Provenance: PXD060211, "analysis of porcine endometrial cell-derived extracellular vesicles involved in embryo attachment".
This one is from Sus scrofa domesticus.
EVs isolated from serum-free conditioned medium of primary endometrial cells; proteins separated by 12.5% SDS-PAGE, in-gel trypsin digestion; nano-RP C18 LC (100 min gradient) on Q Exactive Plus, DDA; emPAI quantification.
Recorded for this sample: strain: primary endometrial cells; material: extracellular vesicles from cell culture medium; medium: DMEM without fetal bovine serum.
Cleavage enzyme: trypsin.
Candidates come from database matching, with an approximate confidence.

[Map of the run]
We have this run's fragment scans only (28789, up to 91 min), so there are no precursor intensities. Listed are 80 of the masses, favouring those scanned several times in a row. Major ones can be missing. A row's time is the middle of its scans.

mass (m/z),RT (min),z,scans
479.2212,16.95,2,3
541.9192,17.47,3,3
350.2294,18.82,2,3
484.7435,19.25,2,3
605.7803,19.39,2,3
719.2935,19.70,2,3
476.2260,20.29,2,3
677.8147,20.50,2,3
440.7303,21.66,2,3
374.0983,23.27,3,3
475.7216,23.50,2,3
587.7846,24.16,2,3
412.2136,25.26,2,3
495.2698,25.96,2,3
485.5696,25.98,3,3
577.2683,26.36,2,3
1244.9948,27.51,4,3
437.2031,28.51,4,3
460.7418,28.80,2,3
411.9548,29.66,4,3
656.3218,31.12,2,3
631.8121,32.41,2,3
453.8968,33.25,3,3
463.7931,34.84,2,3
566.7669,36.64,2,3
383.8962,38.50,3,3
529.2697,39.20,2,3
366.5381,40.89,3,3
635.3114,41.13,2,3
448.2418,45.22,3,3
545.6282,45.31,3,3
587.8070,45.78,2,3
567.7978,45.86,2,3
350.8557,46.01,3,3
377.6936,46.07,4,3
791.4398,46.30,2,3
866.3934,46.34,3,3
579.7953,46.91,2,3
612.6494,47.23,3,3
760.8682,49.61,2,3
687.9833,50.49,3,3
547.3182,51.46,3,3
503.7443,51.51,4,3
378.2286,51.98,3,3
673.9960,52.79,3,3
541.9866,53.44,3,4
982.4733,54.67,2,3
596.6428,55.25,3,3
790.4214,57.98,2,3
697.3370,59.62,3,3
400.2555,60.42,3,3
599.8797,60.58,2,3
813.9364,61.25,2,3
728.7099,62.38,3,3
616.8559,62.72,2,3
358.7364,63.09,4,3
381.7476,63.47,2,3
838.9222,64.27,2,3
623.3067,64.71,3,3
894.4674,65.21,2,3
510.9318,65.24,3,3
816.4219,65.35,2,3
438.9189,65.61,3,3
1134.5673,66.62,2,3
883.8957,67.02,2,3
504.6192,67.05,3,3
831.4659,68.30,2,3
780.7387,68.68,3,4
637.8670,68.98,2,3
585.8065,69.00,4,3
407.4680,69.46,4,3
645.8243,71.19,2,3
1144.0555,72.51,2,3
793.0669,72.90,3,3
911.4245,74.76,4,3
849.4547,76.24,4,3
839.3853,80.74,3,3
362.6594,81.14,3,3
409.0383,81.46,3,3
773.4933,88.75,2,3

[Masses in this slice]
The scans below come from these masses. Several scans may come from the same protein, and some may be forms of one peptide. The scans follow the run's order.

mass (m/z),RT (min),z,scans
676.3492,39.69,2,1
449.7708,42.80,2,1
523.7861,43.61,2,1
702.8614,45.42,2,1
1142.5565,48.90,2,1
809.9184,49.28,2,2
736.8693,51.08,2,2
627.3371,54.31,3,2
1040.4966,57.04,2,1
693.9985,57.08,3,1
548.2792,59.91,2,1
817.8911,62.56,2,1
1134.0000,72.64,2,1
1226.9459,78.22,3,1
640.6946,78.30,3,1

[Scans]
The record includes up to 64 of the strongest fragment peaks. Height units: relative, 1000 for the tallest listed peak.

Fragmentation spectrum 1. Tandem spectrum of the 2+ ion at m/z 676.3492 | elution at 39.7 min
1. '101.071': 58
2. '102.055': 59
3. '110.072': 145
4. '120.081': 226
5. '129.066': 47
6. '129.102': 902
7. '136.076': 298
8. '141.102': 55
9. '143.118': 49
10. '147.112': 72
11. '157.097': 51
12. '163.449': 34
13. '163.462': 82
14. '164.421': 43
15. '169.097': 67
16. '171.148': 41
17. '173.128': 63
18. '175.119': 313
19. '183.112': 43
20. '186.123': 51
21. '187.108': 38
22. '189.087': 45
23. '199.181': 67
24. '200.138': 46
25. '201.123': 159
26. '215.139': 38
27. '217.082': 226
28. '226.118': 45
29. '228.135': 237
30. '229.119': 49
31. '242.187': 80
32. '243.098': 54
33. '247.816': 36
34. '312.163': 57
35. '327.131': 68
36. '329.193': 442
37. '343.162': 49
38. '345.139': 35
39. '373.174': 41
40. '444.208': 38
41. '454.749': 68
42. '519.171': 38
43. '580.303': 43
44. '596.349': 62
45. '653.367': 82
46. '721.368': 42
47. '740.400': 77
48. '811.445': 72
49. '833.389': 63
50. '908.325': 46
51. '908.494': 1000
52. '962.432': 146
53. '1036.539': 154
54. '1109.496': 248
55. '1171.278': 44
Matched peaks: y10 908.494, y3 329.193, y1 175.119, internal VGA 228.135, b2 217.082, y12 1036.539, y7 653.367, y8 740.400, y9 811.445, y10++ 454.749, y6 596.349, y3-NH3 312.163, internal DVGA 343.162, a2 189.087, internal GAP 226.118, b4 373.174, b5 444.208
Candidates:
1. TDVGAPASGPGIPGR, 99%
Source protein: Chitinase-3-like protein 1 (A0A8D1KL36)

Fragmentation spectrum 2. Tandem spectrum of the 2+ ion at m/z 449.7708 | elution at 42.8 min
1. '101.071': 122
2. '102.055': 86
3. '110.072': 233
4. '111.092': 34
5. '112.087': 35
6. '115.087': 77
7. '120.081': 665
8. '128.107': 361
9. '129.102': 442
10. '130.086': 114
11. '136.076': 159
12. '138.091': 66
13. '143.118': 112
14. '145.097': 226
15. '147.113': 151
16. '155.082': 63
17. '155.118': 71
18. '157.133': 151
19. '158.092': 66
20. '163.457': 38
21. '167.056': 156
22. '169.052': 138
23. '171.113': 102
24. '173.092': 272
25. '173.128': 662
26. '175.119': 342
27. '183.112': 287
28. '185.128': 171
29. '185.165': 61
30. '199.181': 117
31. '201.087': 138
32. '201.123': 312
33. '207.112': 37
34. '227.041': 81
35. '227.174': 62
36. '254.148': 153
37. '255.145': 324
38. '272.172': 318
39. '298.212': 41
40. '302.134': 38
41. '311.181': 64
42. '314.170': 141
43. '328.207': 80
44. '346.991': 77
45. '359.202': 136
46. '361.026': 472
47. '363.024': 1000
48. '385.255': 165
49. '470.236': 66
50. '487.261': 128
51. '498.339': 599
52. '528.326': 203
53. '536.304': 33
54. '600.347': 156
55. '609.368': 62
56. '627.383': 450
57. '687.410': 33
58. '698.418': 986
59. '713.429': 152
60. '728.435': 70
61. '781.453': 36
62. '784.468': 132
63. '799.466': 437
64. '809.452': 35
Matched peaks: y6 698.418, a2 173.128, y4 498.339, y7 799.466, y1 175.119, y2-NH3 255.145, y2 272.172, b2 201.123, b2-H2O 183.112, internal TA 173.092, internal TA-CO 145.097, y3 385.255, b3-H2O 254.148, internal AEL 314.170, internal AE 201.087, internal LI-CO 199.181, imm. E 102.055, y1-NH3 158.092, internal TA-H2O 155.082, internal LI 227.174, internal TAE 302.134, y7-H2O 781.453, imm. R-NH3 112.087
Candidates:
1. VTAELIPR, 99%
Source protein: Prothrombin (F2, Q19AZ8)

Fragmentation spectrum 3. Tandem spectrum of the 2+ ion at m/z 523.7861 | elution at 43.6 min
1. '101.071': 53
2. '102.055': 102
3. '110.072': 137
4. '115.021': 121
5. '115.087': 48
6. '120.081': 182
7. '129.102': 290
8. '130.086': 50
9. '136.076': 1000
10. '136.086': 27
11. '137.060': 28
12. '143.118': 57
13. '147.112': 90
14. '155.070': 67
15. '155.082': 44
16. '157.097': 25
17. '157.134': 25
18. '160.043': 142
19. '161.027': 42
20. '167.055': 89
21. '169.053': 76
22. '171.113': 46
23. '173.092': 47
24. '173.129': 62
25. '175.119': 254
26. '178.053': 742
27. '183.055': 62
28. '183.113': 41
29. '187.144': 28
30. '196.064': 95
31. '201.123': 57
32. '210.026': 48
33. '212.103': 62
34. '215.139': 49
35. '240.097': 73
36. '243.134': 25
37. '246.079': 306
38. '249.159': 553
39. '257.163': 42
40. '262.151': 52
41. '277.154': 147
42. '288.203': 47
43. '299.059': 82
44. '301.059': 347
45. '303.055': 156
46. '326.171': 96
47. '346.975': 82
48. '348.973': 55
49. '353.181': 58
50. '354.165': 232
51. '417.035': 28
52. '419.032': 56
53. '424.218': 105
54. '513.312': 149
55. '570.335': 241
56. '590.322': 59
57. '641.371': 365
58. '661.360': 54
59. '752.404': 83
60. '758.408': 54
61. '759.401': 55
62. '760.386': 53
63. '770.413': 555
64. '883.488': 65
Matched peaks: imm. Y 136.076, y8 770.413, a2 249.159, y7 641.371, y1 175.119, y6 570.335, y5 513.312, b2 277.154, imm. E 102.055, y8-H2O 752.404, internal GL-CO 143.118, internal LE-CO 215.139, y2 288.203, internal GL 171.113, internal GP 155.082, y5++ 257.163, internal LE 243.134
Candidates:
1. YLEAGPAGLR, 99%
Source protein: Hsp70-binding protein 1 (A0A8D1TBQ2)

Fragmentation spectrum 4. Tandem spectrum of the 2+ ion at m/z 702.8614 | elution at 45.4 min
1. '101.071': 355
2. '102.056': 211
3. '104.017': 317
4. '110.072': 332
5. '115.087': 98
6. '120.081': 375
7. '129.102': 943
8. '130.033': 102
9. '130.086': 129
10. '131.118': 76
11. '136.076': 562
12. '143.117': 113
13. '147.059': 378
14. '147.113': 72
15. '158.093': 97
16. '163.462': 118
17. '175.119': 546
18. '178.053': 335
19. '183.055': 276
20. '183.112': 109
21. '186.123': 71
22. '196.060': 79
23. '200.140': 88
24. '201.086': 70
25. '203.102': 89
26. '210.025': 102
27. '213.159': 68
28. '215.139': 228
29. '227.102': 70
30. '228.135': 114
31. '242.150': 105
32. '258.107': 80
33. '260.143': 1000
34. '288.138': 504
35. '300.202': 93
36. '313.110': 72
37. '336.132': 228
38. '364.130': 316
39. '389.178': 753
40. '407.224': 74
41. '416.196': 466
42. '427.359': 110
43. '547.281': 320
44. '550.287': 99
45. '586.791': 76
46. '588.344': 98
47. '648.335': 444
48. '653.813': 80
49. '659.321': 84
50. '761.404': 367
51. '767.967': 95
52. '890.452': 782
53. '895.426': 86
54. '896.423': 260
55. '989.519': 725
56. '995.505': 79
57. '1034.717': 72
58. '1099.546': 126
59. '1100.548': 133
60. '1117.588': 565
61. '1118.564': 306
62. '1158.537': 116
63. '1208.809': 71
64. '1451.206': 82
Matched peaks: a2 260.143, y8 890.452, y9 989.519, y10 1117.588, y1 175.119, b2 288.138, b3 416.196, y6 648.335, a1 147.059, y7 761.404, imm. Q 101.071, y5 547.281, internal IT 215.139, imm. E 102.056, y10-NH3 1100.548, internal QV 228.135, internal IQ 242.150, y10-H2O++ 550.287, y1-NH3 158.093, internal QV-CO 200.140
Candidates:
1. C[+71.0371]IQVEITPTSSR, 90%
Source protein: Hyccin PI4KA lipid kinase complex subunit 1 (HYCC1, A0A4X1T6K7)

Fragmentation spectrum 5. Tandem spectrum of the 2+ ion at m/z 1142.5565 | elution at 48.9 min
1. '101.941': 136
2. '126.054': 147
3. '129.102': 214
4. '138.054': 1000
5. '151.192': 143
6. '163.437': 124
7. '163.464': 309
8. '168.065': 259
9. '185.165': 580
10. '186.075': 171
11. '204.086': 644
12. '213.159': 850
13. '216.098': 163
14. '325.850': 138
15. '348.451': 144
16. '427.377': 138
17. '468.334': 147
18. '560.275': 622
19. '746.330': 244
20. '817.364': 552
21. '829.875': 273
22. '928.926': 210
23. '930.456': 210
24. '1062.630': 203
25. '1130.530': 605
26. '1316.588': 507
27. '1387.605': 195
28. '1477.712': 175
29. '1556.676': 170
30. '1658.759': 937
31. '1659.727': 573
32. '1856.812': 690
Matched peaks: y16 1658.759, b2 213.159, y18 1856.812, y4 560.275, y10 1130.530, a2 185.165, y7 817.364, y12 1316.588, y16++ 829.875, y6 746.330, y18++ 928.926, y8 930.456, y13 1387.605
Candidates:
1. VLSQPTPSSAGEAELAADQQER, 90%
Source protein: Hsp70-binding protein 1 (A0A8D1TBQ2)

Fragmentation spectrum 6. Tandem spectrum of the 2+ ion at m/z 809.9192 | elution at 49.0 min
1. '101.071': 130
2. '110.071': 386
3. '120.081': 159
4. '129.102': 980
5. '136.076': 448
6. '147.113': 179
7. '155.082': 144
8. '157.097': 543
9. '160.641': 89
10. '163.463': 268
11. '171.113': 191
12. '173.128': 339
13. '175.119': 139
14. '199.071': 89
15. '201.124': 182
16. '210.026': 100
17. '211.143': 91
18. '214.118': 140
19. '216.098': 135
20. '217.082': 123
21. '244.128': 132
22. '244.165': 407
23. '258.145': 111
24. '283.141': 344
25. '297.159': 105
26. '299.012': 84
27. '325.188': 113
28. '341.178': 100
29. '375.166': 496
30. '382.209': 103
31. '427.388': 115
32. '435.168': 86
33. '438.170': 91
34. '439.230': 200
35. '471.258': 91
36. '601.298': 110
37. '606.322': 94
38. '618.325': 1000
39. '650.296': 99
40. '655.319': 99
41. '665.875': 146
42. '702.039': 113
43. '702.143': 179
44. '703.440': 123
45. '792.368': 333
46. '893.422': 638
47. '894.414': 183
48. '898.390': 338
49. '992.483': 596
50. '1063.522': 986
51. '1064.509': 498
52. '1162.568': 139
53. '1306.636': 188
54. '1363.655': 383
Matched peaks: y5 618.325, y9 1063.522, a2 129.102, y7 893.422, y8 992.483, b2 157.097, internal VTC[+71.0371] 375.166, imm. Y 136.076, y2 244.165, y13 1363.655, internal VT-CO 173.128, y6 792.368, b6-H2O 439.230, internal VA 171.113, y12 1306.636, internal VT 201.124, y1 147.113, internal VGG 214.118, internal GSV 244.128, internal SVA 258.145, y5-NH3 601.298, y3-NH3 341.178, internal C[+71.0371]PY 435.168
Candidates:
1. GVVGGSVAVTC[+71.0371]PYNPK, 90%
Source protein: Polymeric immunoglobulin receptor (Q9N2H7)

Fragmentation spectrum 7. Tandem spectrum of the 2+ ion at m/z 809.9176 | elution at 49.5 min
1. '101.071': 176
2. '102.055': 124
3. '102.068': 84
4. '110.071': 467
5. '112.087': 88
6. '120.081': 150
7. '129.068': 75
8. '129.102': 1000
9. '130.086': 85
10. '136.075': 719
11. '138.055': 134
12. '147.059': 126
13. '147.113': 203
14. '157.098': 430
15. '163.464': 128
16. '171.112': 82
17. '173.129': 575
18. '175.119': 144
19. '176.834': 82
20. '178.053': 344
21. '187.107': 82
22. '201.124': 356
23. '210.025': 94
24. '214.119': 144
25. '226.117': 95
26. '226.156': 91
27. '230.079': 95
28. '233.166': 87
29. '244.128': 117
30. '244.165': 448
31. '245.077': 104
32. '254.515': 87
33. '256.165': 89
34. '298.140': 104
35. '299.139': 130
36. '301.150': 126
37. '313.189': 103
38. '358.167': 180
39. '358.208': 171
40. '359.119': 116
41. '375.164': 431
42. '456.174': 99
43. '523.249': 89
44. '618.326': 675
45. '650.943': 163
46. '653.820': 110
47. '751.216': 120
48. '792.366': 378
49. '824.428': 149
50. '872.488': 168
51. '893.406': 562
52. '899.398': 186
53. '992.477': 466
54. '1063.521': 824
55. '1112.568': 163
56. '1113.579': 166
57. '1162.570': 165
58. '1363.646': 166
Same precursor as scan 6. Recurring here: scan 6's y1, y2, y5, y6, y7, y8, y9 and y13.
Matched peaks: a2 129.102, y9 1063.521, imm. Y 136.075, y5 618.326, internal VT-CO 173.129, y7 893.406, y8 992.477, y2 244.165, internal PYN 375.164, b2 157.098, y6 792.366, internal VT 201.124, y1 147.113, y3 358.208, y13 1363.646, y10 1162.570, internal VGG 214.119, internal VGGS 301.150, internal GSV 244.128, y12++ 653.820, b4 313.189, internal GSV-H2O 226.117, y2-H2O 226.156, b3 256.165, y1-NH3 130.086, internal VA 171.112, internal SV 187.107
Candidates:
1. GVVGGSVAVTC[+71.0371]PYNPK, 90%
Source protein: Polymeric immunoglobulin receptor (Q9N2H7)

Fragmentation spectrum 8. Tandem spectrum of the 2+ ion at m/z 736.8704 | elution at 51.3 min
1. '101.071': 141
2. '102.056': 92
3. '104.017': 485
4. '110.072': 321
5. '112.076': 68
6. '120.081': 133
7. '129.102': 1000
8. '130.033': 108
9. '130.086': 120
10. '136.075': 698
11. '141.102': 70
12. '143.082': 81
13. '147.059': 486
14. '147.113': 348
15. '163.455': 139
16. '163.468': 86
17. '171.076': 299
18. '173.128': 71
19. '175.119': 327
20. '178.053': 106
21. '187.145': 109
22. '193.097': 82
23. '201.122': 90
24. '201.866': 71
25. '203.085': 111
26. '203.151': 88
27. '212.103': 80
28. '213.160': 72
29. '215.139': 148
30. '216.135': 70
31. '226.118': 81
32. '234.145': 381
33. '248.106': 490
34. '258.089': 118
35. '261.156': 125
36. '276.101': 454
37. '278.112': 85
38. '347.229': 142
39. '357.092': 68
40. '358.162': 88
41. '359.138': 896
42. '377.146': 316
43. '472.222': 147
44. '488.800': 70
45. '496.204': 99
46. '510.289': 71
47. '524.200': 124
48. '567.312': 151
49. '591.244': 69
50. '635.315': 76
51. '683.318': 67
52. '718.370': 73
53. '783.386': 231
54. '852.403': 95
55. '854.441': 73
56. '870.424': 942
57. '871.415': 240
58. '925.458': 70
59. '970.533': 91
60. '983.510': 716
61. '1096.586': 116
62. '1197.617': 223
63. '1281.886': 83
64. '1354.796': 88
Matched peaks: y1-H2O 129.102, y8 870.424, b3-H2O 359.138, y9 983.510, imm. Y 136.075, a2 248.106, a1 147.059, b2 276.101, y2 234.145, y1 147.113, b3 377.146, y7 783.386, y11 1197.617, y5 567.312, internal TL 215.139, b4-H2O 472.222, y3 347.229, y1-NH3 130.086, b2-H2O 258.089, y10 1096.586, internal TL-CO 187.145, y8-H2O 852.403, imm. E 102.056, internal IS 201.122, internal IS-CO 173.128, y4 510.289, y2-H2O 216.135
Candidates:
1. C[+71.0371]TTLISSEGYISK, 90%
Source protein: Polymeric immunoglobulin receptor (Q9N2H7)

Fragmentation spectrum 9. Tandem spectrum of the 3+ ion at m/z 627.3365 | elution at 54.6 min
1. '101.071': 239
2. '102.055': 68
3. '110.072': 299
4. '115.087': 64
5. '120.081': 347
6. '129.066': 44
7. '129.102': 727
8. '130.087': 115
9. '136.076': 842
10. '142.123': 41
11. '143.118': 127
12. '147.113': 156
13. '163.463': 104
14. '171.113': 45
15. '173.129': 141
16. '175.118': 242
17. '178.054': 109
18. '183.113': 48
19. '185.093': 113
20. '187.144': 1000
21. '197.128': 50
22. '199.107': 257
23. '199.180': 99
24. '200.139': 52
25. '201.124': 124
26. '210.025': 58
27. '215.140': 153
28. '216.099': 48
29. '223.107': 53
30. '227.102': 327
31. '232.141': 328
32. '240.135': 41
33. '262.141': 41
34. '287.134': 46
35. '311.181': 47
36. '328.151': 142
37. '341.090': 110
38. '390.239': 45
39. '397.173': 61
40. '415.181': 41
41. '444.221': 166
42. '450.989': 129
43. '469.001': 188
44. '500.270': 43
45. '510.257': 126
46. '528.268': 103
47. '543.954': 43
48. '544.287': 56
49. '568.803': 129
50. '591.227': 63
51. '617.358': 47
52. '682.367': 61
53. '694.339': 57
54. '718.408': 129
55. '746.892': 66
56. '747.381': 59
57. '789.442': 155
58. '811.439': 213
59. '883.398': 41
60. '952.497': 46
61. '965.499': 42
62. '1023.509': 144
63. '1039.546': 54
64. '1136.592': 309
Matched peaks: a2 187.144, imm. Y 136.076, y1-H2O 129.102, y10 1136.592, y1 147.113, y7 789.442, b2 215.140, internal PET 328.151, y10++ 568.803, y6 718.408, y1-NH3 130.087, internal PETSL 528.268, imm. E 102.055, y9 1039.546, b2-H2O 197.128, y5 617.358, internal ATN 287.134, y8 952.497, y3 390.239, y2 262.141, internal PETS 415.181
Candidates:
1. TLPETSLPSYATNLKDK selected as M+2, 99%
Source protein: Hyccin PI4KA lipid kinase complex subunit 1 (HYCC1, A0A4X1T6K7)

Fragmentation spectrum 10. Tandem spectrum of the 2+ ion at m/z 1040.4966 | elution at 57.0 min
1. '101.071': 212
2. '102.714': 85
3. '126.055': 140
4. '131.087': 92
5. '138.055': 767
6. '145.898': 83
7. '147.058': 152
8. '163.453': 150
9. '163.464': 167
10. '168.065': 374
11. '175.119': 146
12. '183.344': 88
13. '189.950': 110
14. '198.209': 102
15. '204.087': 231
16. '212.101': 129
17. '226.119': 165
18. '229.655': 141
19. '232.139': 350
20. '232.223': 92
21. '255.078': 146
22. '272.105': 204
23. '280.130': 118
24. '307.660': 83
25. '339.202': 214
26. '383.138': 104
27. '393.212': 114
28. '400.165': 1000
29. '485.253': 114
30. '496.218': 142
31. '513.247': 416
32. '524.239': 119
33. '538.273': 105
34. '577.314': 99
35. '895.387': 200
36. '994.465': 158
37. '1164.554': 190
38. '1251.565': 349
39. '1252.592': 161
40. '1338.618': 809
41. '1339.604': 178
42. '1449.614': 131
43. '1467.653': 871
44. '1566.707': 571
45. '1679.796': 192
Matched peaks: b3 400.165, y13 1467.653, y12 1338.618, b4 513.247, y2 232.139, internal PQL 339.202, imm. Q 101.071, b2 272.105, y7 895.387, y15 1679.796, y10 1164.554, internal PQ 226.119, y8 994.465, a1 147.058, y1 175.119, b4-NH3 496.218, y4 524.239, a4 485.253, b3-NH3 383.138
Candidates:
1. C[+71.0371]PQLVESSGLVNEQYEGR selected as M+1, 90%
Source protein: Polymeric immunoglobulin receptor (Q9N2H7)

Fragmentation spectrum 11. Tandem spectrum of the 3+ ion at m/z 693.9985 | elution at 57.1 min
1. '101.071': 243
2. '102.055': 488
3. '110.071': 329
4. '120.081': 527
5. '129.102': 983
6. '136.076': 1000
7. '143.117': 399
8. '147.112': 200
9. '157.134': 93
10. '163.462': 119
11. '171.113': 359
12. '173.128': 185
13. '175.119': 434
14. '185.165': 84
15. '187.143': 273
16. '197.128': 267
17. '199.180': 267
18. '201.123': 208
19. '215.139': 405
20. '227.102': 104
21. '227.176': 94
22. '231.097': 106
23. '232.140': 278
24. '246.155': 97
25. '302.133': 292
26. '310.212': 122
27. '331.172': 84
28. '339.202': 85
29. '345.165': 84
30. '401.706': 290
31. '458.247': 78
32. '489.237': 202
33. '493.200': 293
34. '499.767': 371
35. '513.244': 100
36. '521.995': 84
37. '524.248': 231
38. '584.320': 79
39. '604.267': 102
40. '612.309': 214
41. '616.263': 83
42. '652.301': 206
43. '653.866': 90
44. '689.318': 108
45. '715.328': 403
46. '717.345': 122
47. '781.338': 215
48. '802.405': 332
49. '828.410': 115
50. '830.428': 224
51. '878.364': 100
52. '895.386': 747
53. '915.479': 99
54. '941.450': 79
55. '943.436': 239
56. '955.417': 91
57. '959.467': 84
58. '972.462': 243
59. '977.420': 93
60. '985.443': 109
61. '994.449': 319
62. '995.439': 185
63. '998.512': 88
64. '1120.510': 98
Matched peaks: imm. Y 136.076, y7 895.386, imm. E 102.055, y1 175.119, y8 994.449, y2 232.140, imm. Q 101.071, b9 972.462, y4 524.248, y6 781.338, b5 612.309, y5 652.301, b4 513.244, y7-NH3 878.364, y8-NH3 977.420, b9-NH3 955.417, internal PQL 339.202, a5 584.320
Candidates:
1. C[+71.0371]PQLVESSGLVNEQYEGR selected as M+1, 90%
Source protein: Polymeric immunoglobulin receptor (Q9N2H7)

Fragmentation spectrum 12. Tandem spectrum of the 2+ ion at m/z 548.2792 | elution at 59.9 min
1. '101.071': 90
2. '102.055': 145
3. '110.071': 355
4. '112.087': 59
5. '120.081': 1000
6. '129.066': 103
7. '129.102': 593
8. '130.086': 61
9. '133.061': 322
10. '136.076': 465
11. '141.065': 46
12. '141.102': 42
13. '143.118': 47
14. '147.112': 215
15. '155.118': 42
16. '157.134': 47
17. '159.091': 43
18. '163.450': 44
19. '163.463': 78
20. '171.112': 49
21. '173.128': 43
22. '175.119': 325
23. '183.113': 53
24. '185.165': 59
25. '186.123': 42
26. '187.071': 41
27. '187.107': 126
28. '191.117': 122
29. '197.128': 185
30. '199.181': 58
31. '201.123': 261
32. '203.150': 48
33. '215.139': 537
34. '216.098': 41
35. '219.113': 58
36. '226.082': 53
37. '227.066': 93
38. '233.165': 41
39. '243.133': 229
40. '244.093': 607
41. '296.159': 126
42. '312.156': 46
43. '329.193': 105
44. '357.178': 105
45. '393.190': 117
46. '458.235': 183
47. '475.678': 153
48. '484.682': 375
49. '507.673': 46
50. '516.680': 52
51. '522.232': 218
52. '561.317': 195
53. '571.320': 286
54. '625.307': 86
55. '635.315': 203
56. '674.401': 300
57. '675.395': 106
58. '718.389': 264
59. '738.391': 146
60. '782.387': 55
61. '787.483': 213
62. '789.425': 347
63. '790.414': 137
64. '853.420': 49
Matched peaks: imm. F 120.081, a2 215.139, y7-CH4SO 789.425, y1 175.119, y5-CH4SO 571.320, y6-CH4SO 718.389, b2 243.133, y4 522.232, y5 635.315, y4-CH4SO 458.235, a1 102.055, b3-H2O 296.159, y3 393.190, y3-CH4SO 329.193, imm. R-NH3 112.087, y6 782.387, y7 853.420
Candidates:
1. ELAFLEAM[+15.9949]R, 99%
Source protein: ethanolamine-phosphate cytidylyltransferase (A0A8D1DXH8)

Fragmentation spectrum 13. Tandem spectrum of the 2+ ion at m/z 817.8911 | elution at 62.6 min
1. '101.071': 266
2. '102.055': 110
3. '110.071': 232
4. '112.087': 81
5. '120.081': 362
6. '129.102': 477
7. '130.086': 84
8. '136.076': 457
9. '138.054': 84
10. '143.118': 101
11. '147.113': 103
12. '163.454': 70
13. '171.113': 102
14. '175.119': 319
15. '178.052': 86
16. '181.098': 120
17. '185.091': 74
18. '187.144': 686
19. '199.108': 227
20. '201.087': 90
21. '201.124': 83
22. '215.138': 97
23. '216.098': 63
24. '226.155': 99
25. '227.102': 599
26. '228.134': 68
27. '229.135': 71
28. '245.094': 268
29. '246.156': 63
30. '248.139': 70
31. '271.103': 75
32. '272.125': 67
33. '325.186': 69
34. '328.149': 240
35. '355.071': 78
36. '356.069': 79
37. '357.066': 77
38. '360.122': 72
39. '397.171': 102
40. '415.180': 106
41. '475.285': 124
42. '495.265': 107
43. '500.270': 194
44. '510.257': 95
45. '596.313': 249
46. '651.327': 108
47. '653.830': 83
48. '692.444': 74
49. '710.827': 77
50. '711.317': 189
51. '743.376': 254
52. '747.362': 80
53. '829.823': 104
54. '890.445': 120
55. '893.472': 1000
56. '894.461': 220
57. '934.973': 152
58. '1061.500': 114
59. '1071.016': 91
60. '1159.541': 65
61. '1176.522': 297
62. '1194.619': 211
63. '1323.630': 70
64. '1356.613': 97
Matched peaks: no assignments
Candidates: not identified

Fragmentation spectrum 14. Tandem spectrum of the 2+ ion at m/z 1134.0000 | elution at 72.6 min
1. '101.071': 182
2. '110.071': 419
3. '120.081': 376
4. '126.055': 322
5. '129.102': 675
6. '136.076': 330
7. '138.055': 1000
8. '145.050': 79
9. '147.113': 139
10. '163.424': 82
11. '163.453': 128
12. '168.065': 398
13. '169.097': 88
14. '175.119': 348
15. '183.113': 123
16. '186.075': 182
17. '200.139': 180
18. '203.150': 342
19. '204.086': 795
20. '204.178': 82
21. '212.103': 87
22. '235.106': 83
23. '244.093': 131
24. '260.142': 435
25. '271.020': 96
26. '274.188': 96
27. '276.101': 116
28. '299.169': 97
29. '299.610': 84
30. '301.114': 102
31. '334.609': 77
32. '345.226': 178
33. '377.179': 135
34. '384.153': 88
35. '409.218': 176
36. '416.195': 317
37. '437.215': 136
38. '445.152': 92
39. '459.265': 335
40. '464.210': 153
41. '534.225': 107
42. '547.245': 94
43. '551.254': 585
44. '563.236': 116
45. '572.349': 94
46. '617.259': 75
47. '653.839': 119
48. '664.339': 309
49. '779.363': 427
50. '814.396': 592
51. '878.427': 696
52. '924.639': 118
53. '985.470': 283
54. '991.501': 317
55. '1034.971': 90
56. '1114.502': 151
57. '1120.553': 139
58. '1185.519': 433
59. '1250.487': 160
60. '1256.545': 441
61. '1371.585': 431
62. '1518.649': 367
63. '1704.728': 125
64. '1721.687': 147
Matched peaks: y7 814.396, a2 260.142, imm. F 120.081, y1 175.119, b3 416.195, y9 985.470, imm. Q 101.071, y3 345.226, y10 1114.502, y15 1704.728, b4 563.236
Candidates:
1. C[+71.0371]IQM[+15.9949]WFDAAEGNPNEEVAR, 60%
Source protein: Folate receptor beta (A0A4X1V0D5), if the peptide is right

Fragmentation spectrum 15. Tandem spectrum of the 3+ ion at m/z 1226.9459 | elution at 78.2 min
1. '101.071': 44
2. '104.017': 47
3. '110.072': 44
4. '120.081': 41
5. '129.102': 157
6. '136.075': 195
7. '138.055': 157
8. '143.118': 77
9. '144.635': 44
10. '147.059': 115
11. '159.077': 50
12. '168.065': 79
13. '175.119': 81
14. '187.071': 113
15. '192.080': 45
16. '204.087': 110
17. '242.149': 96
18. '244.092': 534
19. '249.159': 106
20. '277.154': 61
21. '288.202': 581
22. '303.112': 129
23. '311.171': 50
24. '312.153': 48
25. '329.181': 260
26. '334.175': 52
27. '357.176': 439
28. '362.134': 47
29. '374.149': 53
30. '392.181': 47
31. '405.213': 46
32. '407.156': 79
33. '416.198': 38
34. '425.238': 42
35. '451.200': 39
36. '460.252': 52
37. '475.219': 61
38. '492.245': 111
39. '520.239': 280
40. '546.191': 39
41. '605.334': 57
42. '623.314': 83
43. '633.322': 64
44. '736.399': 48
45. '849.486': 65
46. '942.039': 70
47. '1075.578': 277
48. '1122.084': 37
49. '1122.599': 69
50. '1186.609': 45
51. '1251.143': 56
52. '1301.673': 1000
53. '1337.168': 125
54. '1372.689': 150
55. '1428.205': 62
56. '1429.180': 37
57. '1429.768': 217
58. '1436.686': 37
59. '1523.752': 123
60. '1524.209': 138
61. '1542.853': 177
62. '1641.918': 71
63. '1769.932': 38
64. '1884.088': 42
Matched peaks: y11 1301.673, y2 288.202, b3 244.092, b4 357.176, b5 520.239, y9 1075.578, a4 329.181, y12 1429.768, imm. Y 136.075, y13 1542.853, y25++ 1372.689, internal C[+71.0371]Q 303.112, y24++ 1337.168, b2 187.071, a5 492.245, internal IY-CO 249.159, internal LQ 242.149, y5 623.314, y1 175.119, y14 1641.918, y16++ 942.039, y7 849.486, b6 633.322, y26-NH3++ 1428.205, internal IY 277.154, y22++ 1251.143, internal C[+71.0371]QA 374.149, internal GIY 334.175, y4 460.252, a2 159.077, y6 736.399, internal AGIY 405.213, y21++ 1186.609, imm. Q 101.071, internal YIC[+71.0371] 451.200, internal IC[+71.0371]Q 416.198
Candidates:
1. DAGIYIC[+71.0371]QAGDEESSADLQVLKPEPELIYGDLR, 90%
Source protein: Polymeric immunoglobulin receptor (Q9N2H7)

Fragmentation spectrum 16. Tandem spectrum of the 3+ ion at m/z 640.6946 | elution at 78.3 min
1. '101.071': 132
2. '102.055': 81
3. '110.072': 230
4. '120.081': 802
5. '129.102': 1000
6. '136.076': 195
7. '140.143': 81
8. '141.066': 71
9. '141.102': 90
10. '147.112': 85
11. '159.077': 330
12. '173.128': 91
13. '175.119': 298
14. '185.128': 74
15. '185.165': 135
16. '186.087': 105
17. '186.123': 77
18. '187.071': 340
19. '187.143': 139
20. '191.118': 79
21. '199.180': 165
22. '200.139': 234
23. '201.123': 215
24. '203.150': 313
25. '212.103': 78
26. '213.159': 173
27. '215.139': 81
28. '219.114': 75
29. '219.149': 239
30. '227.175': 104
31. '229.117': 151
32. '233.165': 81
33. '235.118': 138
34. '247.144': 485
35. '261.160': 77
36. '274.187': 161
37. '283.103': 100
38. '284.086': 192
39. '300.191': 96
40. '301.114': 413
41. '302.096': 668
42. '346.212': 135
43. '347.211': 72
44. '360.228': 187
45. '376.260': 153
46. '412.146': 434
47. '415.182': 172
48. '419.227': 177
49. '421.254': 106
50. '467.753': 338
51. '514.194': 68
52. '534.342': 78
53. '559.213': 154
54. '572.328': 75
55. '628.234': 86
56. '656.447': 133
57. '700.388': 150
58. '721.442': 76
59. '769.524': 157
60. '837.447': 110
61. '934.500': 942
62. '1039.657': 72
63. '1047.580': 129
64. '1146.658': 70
Matched peaks: y7 934.500, imm. F 120.081, b3 302.096, b2 187.071, y7++ 467.753, a2 159.077, y1 175.119, imm. H 110.072, b3-H2O 284.086, internal LVF 360.228, y6++ 419.227, b4 415.182, y5 700.388, internal VFV 346.212, imm. Q 101.071, y8 1047.580, y6 837.447, y4 572.328, y9 1146.658
Candidates:
1. DADLLVFVIPHQFIHR, 90%
Source protein: Glycerol-3-phosphate dehydrogenase [NAD(+)] (GPD1L, A0A8D1BRW0)

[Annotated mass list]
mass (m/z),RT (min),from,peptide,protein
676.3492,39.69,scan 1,TDVGAPASGPGIPGR,Chitinase-3-like protein 1 (A0A8D1KL36)
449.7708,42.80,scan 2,VTAELIPR,F2
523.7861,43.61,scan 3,YLEAGPAGLR,Hsp70-binding protein 1 (A0A8D1TBQ2)
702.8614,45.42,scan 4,C[+71.0371]IQVEITPTSSR,HYCC1
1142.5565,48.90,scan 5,VLSQPTPSSAGEAELAADQQER,Hsp70-binding protein 1 (A0A8D1TBQ2)
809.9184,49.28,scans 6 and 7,GVVGGSVAVTC[+71.0371]PYNPK,Polymeric immunoglobulin receptor (Q9N2H7)
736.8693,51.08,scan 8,C[+71.0371]TTLISSEGYISK,Polymeric immunoglobulin receptor (Q9N2H7)
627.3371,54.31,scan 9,TLPETSLPSYATNLKDK selected as M+2,HYCC1
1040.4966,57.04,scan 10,C[+71.0371]PQLVESSGLVNEQYEGR selected as M+1,Polymeric immunoglobulin receptor (Q9N2H7)
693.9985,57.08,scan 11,C[+71.0371]PQLVESSGLVNEQYEGR selected as M+1,Polymeric immunoglobulin receptor (Q9N2H7)
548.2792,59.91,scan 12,ELAFLEAM[+15.9949]R,ethanolamine-phosphate cytidylyltransferase (A0A8D1DXH8)
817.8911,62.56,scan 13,no label,-
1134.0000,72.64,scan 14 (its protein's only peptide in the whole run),C[+71.0371]IQM[+15.9949]WFDAAEGNPNEEVAR (uncertain),"Folate receptor beta (A0A4X1V0D5), if the peptide is right (rests on one peptide)"
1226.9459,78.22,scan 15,DAGIYIC[+71.0371]QAGDEESSADLQVLKPEPELIYGDLR,Polymeric immunoglobulin receptor (Q9N2H7)
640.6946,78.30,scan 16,DADLLVFVIPHQFIHR,GPD1L

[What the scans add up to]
- Scans 3 and 5: 2 peptides of Hsp70-binding protein 1 (A0A8D1TBQ2). These scans cover residues 97-118 and 151-160 of its 507 residues.
- Scans 4 and 9: 2 peptides of Hyccin PI4KA lipid kinase complex subunit 1 (HYCC1, A0A4X1T6K7). These scans cover residues 18-34 and 300-311 of its 532 residues.
- Scans 6, 7, 8, 10, 11 and 15: 4 peptides of Polymeric immunoglobulin receptor (Q9N2H7). These scans cover residues 64-76, 214-246, 356-371 and 390-407 of its 758 residues.